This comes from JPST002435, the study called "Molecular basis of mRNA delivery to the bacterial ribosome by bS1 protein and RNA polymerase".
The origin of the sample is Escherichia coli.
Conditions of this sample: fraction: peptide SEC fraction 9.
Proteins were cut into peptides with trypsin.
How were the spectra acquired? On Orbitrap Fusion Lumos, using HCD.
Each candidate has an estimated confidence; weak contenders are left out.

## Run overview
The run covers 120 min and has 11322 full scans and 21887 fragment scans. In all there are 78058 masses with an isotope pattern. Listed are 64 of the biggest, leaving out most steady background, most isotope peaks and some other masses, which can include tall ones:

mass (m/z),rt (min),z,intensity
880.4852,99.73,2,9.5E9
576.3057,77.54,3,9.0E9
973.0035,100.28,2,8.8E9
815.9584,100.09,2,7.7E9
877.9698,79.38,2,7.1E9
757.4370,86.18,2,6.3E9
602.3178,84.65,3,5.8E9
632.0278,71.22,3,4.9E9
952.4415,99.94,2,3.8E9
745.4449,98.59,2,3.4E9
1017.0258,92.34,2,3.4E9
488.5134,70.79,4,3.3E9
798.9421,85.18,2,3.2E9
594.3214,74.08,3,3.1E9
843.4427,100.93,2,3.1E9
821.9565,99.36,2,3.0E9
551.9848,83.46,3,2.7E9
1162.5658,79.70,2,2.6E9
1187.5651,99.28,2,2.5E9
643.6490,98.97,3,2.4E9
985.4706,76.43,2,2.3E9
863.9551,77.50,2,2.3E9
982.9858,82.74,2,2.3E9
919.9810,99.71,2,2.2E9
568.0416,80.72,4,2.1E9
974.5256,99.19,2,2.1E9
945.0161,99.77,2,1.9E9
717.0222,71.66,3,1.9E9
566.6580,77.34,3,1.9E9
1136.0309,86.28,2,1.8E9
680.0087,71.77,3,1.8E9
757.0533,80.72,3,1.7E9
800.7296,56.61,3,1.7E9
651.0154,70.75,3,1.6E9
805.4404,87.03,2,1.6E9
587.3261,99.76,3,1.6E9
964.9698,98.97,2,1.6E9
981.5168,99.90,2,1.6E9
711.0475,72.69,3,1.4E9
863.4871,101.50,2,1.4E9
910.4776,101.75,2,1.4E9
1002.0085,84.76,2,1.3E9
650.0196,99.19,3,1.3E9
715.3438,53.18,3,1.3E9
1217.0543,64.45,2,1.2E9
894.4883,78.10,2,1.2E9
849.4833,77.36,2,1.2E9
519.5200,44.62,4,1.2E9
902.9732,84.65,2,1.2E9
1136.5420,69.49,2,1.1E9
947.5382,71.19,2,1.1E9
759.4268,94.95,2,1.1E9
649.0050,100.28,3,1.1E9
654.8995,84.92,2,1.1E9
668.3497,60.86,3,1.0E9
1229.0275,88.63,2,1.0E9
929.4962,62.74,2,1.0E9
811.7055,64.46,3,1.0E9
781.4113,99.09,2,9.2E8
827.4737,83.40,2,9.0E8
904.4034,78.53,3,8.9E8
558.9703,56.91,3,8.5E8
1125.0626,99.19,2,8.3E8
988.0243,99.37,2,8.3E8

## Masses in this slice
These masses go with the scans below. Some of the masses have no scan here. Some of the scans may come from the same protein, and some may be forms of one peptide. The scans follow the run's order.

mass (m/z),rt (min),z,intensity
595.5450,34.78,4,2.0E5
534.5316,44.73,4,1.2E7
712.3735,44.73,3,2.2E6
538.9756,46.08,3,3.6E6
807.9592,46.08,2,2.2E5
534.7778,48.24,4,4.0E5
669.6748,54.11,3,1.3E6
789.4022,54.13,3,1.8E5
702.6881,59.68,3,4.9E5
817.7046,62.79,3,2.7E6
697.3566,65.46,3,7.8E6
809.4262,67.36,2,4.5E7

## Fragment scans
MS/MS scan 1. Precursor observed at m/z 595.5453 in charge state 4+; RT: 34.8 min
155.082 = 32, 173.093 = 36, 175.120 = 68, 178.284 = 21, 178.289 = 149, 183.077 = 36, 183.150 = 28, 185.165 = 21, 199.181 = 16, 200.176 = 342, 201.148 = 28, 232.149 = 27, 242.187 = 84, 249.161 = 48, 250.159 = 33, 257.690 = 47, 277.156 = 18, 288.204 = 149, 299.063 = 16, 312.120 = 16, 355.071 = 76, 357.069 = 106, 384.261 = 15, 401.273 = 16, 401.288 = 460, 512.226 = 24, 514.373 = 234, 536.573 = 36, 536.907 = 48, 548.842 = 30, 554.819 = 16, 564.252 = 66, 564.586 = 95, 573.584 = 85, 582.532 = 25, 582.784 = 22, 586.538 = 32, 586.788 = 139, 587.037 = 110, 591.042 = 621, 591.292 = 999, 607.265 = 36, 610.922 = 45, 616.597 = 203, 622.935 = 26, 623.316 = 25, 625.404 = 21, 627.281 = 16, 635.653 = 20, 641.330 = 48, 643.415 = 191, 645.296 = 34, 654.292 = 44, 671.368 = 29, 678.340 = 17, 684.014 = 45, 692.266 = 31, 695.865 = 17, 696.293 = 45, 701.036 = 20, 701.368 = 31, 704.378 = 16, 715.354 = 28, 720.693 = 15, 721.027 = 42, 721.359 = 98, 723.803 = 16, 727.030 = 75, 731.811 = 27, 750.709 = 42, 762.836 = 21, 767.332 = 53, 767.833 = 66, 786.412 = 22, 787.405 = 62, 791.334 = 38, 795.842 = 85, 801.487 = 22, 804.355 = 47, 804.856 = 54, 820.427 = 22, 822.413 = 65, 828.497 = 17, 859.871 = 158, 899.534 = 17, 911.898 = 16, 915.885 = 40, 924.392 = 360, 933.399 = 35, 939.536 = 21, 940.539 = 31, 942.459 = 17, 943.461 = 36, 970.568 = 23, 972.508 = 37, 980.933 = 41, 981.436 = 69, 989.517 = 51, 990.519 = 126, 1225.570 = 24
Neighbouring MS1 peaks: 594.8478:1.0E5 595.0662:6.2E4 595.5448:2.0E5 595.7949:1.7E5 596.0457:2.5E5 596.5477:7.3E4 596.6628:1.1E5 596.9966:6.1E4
Fragment ions: 173.093: a2, 175.120: y1, 183.077: b2-H2O, 201.148: y3++, 257.690: y4++, 288.204: y2, 312.120: b3-H2O, 384.261: y3-NH3, 401.288: y3, 514.373: y4, 591.042: precursor-H2O++++, 591.292: precursor-NH3++++, 625.404: y5-H2O, 641.330: y16+++, 643.415: y5, 684.014: y17+++, 692.266: b6-H2O, 695.865: y12-NH3++, 696.293: b11-H2O++, 704.378: y12++, 727.030: y18+++, 731.811: b12-H2O++, 750.709: y19+++, 767.332: b13-H2O++, 767.833: b13-H2O++ isotope, 791.334: b7-H2O, 795.842: b14-H2O++, 828.497: y7, 859.871: b15-H2O++, 899.534: y8, 924.392: b16-H2O++, 933.399: b16++, 970.568: y9, 980.933: b17-H2O++, 981.436: b17-NH3++
Candidates, best first:
1. EAEQDHVYYHHAAGQEIILR (99%)

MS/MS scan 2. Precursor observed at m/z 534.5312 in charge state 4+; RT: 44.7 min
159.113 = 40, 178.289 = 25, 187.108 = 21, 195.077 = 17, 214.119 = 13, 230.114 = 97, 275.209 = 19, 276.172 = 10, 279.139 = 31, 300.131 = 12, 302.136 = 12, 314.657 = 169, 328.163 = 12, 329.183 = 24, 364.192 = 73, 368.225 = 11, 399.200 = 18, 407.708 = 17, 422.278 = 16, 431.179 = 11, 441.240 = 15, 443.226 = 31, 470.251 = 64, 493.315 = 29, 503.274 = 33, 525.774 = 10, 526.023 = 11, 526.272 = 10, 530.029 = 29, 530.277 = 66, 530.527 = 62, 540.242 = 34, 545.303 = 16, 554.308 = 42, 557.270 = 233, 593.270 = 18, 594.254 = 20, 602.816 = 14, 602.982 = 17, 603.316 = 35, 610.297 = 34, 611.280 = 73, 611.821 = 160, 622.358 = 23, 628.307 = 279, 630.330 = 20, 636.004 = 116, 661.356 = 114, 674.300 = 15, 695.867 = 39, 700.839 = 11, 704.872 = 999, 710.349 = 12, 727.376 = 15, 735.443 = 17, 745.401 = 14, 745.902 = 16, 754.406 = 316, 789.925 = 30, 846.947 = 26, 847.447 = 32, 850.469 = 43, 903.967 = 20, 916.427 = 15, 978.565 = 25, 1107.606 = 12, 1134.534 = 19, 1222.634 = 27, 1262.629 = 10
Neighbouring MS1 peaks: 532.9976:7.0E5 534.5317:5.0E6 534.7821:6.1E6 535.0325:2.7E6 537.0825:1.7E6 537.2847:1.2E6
Fragment ions: 159.113: int(VS-CO), 187.108: int(VS), 214.119: int(VN), 230.114: b2, 275.209: y2, 276.172: int(FK), 300.131: int(NNA), 302.136: int(SVD), 328.163: int(VNN), 329.183: b3, 368.225: y6++, 399.200: int(VNNA), 422.278: y3, 431.179: int(SVDE), 441.240: y11+++, 443.226: b4, 470.251: y12+++, 493.315: y4, 503.274: y13+++, 530.029: precursor-H2O++++, 530.277: precursor-NH3++++, 530.527: precursor-NH3++++ isotope, 540.242: b5-NH3, 545.303: y9-H2O++, 554.308: y9++, 557.270: b5, 602.816: y10-H2O++, 602.982: y16+++, 603.316: y16+++ isotope, 610.297: b6-H2O, 611.280: b6-NH3, 611.821: y10++, 622.358: y5, 628.307: b6, 636.004: y17+++, 661.356: y11++, 695.867: y12-H2O++, 700.839: b13++, 704.872: y12++, 710.349: b7-NH3, 727.376: b7, 735.443: y6, 745.401: y13-H2O++, 745.902: y13-H2O++ isotope, 754.406: y13++, 789.925: y14++, 846.947: y15++, 847.447: y15++ isotope, 850.469: y7, 903.967: y16++, 978.565: y8, 1107.606: y9, 1222.634: y10
Candidates, best first:
1. TQVNNAVSVDEKDIEAFKK (99%)

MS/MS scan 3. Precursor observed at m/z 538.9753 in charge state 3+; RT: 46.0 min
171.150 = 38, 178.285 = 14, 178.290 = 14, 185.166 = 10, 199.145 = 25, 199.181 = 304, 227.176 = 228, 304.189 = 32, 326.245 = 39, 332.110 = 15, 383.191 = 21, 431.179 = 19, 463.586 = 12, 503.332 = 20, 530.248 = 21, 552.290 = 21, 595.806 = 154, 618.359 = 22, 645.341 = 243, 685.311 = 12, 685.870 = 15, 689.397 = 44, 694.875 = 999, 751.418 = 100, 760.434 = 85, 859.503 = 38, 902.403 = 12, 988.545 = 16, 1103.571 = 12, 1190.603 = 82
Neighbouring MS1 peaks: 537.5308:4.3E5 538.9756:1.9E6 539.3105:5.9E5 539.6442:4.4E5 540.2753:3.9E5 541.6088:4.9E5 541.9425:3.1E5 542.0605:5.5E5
Fragment ions: 171.150: int(VV-CO), 199.145: int(VV), 199.181: a2, 227.176: b2, 326.245: b3, 332.110: int(SDE), 431.179: int(VSDE), 463.586: y13+++, 503.332: y4, 552.290: y10++, 595.806: y11++, 618.359: y5, 645.341: y12++, 685.870: y13-H2O++, 689.397: y6, 694.875: y13++, 751.418: y14++, 760.434: y7, 859.503: y8, 988.545: y9, 1103.571: y10, 1190.603: y11
Candidates, best first:
1. IIVVSDEVAADTVRK (99%)

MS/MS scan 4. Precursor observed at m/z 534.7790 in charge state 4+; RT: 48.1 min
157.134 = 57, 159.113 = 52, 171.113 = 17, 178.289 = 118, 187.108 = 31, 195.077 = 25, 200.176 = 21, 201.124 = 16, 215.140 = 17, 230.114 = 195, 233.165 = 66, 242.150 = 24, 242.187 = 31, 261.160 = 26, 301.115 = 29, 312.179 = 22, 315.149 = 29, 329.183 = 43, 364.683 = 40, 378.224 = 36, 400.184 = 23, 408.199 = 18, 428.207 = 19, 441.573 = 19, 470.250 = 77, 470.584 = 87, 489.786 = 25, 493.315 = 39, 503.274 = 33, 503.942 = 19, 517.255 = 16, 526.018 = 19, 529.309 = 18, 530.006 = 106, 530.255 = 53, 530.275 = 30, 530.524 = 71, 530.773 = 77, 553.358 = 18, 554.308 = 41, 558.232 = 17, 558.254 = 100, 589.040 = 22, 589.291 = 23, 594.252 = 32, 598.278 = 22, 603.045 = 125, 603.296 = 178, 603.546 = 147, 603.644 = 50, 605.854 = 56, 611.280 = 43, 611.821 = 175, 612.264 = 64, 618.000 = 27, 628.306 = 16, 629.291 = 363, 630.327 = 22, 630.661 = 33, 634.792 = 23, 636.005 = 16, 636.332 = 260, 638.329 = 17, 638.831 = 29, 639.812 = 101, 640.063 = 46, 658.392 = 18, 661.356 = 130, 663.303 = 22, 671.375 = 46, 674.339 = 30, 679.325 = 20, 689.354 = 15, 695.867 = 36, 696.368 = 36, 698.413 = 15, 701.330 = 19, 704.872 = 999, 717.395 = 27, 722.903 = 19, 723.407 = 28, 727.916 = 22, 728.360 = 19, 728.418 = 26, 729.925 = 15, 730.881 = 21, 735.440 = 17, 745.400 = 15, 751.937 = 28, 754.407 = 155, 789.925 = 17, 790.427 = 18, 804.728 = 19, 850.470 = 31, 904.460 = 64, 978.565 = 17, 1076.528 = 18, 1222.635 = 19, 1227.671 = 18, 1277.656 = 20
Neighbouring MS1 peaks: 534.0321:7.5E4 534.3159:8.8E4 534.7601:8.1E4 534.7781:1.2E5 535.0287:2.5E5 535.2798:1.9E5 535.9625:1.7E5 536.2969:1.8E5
Against scan 2, the neutral mass is about 0.99 Da heavier. The peaks in common include scan 2's y10, y10++, y11++, y12++, y12+++, y13++, y13+++ and y14++. Moved by the same mass, divided by the ion's charge: scan 2's b5 to 558.254, b6 to 629.291, b7 to 728.360, b13++ to 701.330, y16++ to 904.460.
Fragment ions: 159.113: int(VS-CO), 171.113: int(AV), 187.108: int(VS), 230.114: b2, 301.115: int(N(+0.98)NA), 329.183: b3, 400.184: int(VN(+0.98)NA), 470.250: y12+++, 470.584: y12+++ isotope, 489.786: y8++, 493.315: y4, 503.274: y13+++, 530.255: a5, 530.275: precursor-H2O++++, 530.524: precursor-NH3++++, 530.773: precursor-NH3++++ isotope, 554.308: y9++, 558.254: b5, 611.280: b6-H2O, 611.821: y10++, 612.264: b6-NH3, 629.291: b6, 636.332: y17+++, 661.356: y11++, 695.867: y12-H2O++, 696.368: y12-H2O++ isotope, 701.330: b13++, 704.872: y12++, 728.360: b7, 735.440: y6, 745.400: y13-H2O++, 754.407: y13++, 789.925: y14++, 790.427: y14++ isotope, 850.470: y7, 904.460: y16++, 978.565: y8, 1222.635: y10
Candidates, best first:
1. TQVN(+0.98)NAVSVDEKDIEAFKK (65%)
2. TQVNN(+0.98)AVSVDEKDIEAFKK (30%)
The doubt is over which residue is modified.

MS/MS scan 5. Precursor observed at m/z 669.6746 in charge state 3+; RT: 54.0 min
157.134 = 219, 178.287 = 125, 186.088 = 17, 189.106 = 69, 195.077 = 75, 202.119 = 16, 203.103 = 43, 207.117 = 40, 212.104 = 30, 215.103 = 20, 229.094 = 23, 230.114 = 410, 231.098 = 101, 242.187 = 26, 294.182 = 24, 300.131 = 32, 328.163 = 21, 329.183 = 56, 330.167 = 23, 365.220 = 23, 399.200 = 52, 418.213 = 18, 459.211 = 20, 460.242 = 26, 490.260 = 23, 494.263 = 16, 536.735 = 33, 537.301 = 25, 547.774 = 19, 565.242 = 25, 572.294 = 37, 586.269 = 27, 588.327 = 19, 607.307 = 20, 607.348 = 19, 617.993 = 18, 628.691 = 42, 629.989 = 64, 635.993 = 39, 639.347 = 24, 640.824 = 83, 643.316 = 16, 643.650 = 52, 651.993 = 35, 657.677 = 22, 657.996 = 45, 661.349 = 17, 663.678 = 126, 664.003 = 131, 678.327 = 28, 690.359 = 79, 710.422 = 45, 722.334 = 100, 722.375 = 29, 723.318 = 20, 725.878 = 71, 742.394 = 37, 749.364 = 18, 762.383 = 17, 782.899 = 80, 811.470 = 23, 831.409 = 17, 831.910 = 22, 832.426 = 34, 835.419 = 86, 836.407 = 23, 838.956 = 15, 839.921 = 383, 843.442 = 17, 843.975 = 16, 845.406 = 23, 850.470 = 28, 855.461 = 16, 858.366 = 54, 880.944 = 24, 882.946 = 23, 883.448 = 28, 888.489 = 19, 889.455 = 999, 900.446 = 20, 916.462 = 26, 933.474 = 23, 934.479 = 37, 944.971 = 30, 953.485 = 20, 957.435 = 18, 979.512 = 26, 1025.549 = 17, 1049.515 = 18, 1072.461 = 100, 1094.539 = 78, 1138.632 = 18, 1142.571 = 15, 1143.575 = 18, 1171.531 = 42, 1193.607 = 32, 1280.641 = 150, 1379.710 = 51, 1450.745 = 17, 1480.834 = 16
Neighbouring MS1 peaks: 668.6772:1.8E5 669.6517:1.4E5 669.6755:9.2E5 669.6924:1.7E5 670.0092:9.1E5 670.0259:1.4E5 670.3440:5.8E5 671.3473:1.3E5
Against scan 2, the neutral mass is about 128.09 Da lighter. Recurring here: that scan's b2 and b3. Shifted by that mass: that scan's y3 to 294.182 (y2 here), y4 to 365.220 (y3 here), y5 to 494.263 (y4 here), y6 to 607.348 (y5 here), y7 to 722.375 (y6 here).
Fragment ions: 186.088: int(NA), 202.119: a2, 212.104: b2-H2O, 215.103: int(VD), 229.094: int(NN), 230.114: b2, 294.182: y2, 300.131: int(NNA), 328.163: int(VNN), 329.183: b3, 365.220: y3, 399.200: int(VNNA), 490.260: y8++, 494.263: y4, 547.774: y9++, 607.348: y5, 635.993: y17+++, 640.824: y11++, 663.678: precursor-H2O+++, 664.003: precursor-NH3+++, 690.359: y12++, 722.375: y6, 725.878: y13++, 782.899: y14++, 831.409: y15-NH3++, 831.910: y15-NH3++ isotope, 839.921: y15++, 850.470: y7, 880.944: y16-NH3++, 889.455: y16++, 944.971: y17-NH3++, 953.485: y17++, 979.512: y8, 1094.539: y9, 1193.607: y10, 1280.641: y11, 1379.710: y12, 1450.745: y13
Candidates, best first:
1. TQVNNAVSVDEKDIEAFK (99%)
Another precursor seems to contribute: VHVDEYDVDVIDSQSASK, charge 3, m/z 669.32; its peaks: 607.307: y6, 722.334: y7, 835.419: y8, 858.366: b7, 957.435: b8, 1049.515: y10, 1072.461: b9, 1171.531: b10

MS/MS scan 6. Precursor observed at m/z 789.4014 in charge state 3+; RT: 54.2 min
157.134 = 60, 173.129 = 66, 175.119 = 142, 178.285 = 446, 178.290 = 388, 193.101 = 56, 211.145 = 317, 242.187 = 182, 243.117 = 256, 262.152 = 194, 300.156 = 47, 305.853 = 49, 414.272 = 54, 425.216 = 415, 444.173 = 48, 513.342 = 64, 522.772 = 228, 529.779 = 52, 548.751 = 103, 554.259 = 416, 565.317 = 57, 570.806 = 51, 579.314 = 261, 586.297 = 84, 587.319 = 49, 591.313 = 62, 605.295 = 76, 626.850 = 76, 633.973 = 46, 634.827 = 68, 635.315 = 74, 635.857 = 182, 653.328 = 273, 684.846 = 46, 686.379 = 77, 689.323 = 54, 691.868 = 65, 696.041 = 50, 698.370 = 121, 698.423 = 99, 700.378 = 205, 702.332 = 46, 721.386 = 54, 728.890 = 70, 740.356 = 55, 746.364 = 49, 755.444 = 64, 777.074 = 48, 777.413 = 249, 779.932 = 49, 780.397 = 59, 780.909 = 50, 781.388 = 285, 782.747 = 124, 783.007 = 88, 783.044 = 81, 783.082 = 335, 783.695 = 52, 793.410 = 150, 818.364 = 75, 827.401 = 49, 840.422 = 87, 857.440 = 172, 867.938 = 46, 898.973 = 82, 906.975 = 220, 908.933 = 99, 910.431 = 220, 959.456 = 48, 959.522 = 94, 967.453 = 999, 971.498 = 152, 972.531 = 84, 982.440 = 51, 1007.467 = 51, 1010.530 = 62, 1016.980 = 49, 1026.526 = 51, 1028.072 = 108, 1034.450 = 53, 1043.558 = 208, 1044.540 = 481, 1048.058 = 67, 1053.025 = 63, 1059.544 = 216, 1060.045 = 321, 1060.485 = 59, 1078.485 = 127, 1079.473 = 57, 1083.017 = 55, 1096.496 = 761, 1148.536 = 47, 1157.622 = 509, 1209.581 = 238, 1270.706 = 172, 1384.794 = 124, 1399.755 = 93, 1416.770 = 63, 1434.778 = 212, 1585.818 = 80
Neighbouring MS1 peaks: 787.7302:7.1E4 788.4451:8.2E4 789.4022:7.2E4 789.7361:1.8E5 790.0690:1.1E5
Fragment ions: 175.119: y1, 262.152: y2, 300.156: int(LEG), 414.272: b4, 425.216: y3, 444.173: int(EGEQ), 513.342: b5, 522.772: b11++, 548.751: y9++, 554.259: y4, 570.806: b12-NH3++, 579.314: b12++, 605.295: y10++, 626.850: b13-H2O++, 635.315: y5-H2O, 635.857: b13++, 653.328: y5, 691.868: b14-NH3++, 698.423: b7, 700.378: b14++, 728.890: b15++, 755.444: b8, 781.388: y6, 793.410: b16++, 857.440: b17++, 906.975: b18++, 910.431: y7, 967.453: y8, 971.498: b19++, 1026.526: b11-H2O, 1044.540: b11, 1053.025: b20++, 1078.485: y9-H2O, 1079.473: y9-NH3, 1096.496: y9, 1157.622: b12, 1209.581: y10, 1270.706: b13, 1399.755: b14, 1585.818: b16
Candidates, best first:
1. KATIVNAGSSDLLEGEQVEYSR (75%)
2. none of these (25%)

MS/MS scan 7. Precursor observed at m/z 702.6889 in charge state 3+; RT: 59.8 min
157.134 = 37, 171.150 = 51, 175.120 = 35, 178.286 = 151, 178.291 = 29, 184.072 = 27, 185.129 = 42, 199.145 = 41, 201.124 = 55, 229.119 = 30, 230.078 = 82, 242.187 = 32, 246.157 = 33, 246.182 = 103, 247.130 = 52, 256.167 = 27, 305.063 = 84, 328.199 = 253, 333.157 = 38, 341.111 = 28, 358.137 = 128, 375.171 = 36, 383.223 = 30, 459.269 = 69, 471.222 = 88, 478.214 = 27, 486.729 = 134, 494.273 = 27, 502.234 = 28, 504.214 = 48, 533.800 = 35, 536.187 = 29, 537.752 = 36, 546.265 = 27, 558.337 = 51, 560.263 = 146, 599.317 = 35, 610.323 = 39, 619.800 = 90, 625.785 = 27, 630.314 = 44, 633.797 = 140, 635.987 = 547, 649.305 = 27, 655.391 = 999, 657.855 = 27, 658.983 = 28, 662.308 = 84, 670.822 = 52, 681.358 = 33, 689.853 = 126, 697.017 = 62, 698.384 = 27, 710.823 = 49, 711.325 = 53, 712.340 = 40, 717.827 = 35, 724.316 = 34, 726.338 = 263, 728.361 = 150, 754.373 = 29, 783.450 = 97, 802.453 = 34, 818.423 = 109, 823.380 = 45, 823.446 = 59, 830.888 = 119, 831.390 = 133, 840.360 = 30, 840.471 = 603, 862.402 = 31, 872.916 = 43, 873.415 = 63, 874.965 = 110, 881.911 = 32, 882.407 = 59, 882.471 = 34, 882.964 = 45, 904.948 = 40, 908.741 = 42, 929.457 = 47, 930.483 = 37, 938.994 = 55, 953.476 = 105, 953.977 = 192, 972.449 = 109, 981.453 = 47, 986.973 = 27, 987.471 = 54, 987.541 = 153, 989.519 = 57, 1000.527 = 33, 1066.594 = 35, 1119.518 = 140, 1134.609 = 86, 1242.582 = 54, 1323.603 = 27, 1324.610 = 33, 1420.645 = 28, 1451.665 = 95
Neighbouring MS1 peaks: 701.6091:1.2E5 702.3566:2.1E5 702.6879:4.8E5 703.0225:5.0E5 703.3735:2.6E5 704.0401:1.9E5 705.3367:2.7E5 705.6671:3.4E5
Fragment ions: 175.120: y1, 230.078: b2, 242.187: int(LK), 246.157: y2, 328.199: y6++, 333.157: int(FGQ), 341.111: b3-NH3, 358.137: b3, 459.269: y4, 471.222: b4, 478.214: b8-NH3++, 486.729: b8++, 494.273: y9++, 502.234: int(KEPM(+15.99)), 558.337: y5, 560.263: b9++, 599.317: b5, 633.797: b10++, 655.391: y6, 657.855: y12-CH4SO++, 662.308: b11++, 681.358: precursor-CH4SO+++, 689.853: y12++, 697.017: precursor-NH3+++, 717.827: b12-NH3++, 724.316: int(PM(+15.99)FFGQ), 726.338: b12++, 728.361: b6, 754.373: y13++, 783.450: y7, 818.423: y14++, 823.446: y8-NH3, 840.471: y8, 874.965: y15++, 930.483: y16-NH3++, 938.994: y16++, 972.449: b8, 987.541: y9, 1119.518: b9, 1134.609: y10, 1323.603: b11, 1324.610: b11 isotope, 1451.665: b12
Candidates, best first:
1. NDQLKEPM(+15.99)FFGQPVNVAR (99%)

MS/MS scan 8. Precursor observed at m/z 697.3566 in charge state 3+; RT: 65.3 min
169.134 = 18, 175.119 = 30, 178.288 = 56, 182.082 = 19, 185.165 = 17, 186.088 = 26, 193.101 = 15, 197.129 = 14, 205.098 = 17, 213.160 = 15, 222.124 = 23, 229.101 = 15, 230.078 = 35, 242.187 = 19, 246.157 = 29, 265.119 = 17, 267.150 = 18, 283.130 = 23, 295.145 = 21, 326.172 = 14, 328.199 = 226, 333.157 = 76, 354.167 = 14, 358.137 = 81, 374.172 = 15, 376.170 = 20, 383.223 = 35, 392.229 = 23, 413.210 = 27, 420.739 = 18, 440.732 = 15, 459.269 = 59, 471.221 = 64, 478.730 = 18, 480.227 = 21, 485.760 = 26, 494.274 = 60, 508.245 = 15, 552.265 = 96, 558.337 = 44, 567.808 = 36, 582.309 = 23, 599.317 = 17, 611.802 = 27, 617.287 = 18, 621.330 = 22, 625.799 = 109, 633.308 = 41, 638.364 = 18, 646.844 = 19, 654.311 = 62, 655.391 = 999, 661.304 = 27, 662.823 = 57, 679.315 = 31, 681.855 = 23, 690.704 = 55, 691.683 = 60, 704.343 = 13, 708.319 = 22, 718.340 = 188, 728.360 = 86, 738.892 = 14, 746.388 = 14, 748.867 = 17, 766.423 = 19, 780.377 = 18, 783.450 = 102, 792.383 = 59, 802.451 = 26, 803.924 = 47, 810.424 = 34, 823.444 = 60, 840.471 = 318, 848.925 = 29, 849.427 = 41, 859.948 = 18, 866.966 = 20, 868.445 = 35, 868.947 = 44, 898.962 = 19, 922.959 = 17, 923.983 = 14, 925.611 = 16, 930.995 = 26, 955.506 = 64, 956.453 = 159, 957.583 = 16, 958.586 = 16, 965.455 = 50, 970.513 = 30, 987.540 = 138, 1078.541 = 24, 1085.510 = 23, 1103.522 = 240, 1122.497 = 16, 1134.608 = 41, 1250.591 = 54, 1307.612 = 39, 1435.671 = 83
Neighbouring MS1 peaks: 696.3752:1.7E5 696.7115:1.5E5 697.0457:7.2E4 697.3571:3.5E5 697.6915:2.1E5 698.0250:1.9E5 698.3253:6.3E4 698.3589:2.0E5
Against scan 7, this peptide measures about 16.00 Da lighter. Recurring here: scan 7's y5, y6, y6++, y7, y8, y9, y9++ and y10. Moved by the same mass, divided by the ion's charge: scan 7's b8 to 956.453, b8++ to 478.730, b9 to 1103.522, b9++ to 552.265, b10++ to 625.799.
Fragment ions: 169.134: int(PV-CO), 175.119: y1, 186.088: int(GQ), 197.129: int(PV), 205.098: int(FG), 229.101: int(PM), 230.078: b2, 242.187: int(LK), 246.157: y2, 267.150: int(FF-CO), 295.145: int(FF), 328.199: y6++, 333.157: int(FGQ), 358.137: b3, 376.170: int(PMF), 392.229: y7++, 413.210: b7++, 420.739: y8++, 459.269: y4, 471.221: b4, 478.730: b8++, 480.227: int(FFGQ), 485.760: y9-NH3++, 494.274: y9++, 552.265: b9++, 558.337: y5, 567.808: y10++, 599.317: b5, 617.287: b10-NH3++, 625.799: b10++, 638.364: y6-NH3, 654.311: b11++, 655.391: y6, 681.855: y12++, 691.683: precursor-NH3+++, 708.319: int(PMFFGQ), 718.340: b12++, 728.360: b6, 766.423: y7-NH3, 783.450: y7, 810.424: y14++, 823.444: y8-NH3, 840.471: y8, 866.966: y15++, 922.959: b16++, 930.995: y16++, 956.453: b8, 970.513: y9-NH3, 987.540: y9, 1085.510: b9-H2O, 1103.522: b9, 1134.608: y10, 1250.591: b10, 1307.612: b11, 1435.671: b12
Candidates, best first:
1. NDQLKEPMFFGQPVNVAR (99%)

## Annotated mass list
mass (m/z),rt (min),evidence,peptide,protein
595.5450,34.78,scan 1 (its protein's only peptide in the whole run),EAEQDHVYYHHAAGQEIILR,malZ (rests on one peptide)
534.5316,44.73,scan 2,TQVNNAVSVDEKDIEAFKK,manX
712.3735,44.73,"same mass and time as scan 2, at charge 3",TQVNNAVSVDEKDIEAFKK,manX
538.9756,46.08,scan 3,IIVVSDEVAADTVRK,manX
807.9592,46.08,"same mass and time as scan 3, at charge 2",IIVVSDEVAADTVRK,manX
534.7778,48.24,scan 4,TQVN(+0.98)NAVSVDEKDIEAFKK (site uncertain),manX
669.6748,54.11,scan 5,TQVNNAVSVDEKDIEAFK,manX
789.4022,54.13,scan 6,KATIVNAGSSDLLEGEQVEYSR (uncertain),-
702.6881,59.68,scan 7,NDQLKEPM(+15.99)FFGQPVNVAR,nrdB
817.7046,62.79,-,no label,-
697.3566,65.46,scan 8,NDQLKEPMFFGQPVNVAR,nrdB
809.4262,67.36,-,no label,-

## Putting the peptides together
- Scans 2, 3, 4 and 5: 3 peptides of PTS system mannose-specific EIIAB component (manX, P69799). These scans cover residues 191-205 and 275-293 of its 323 residues.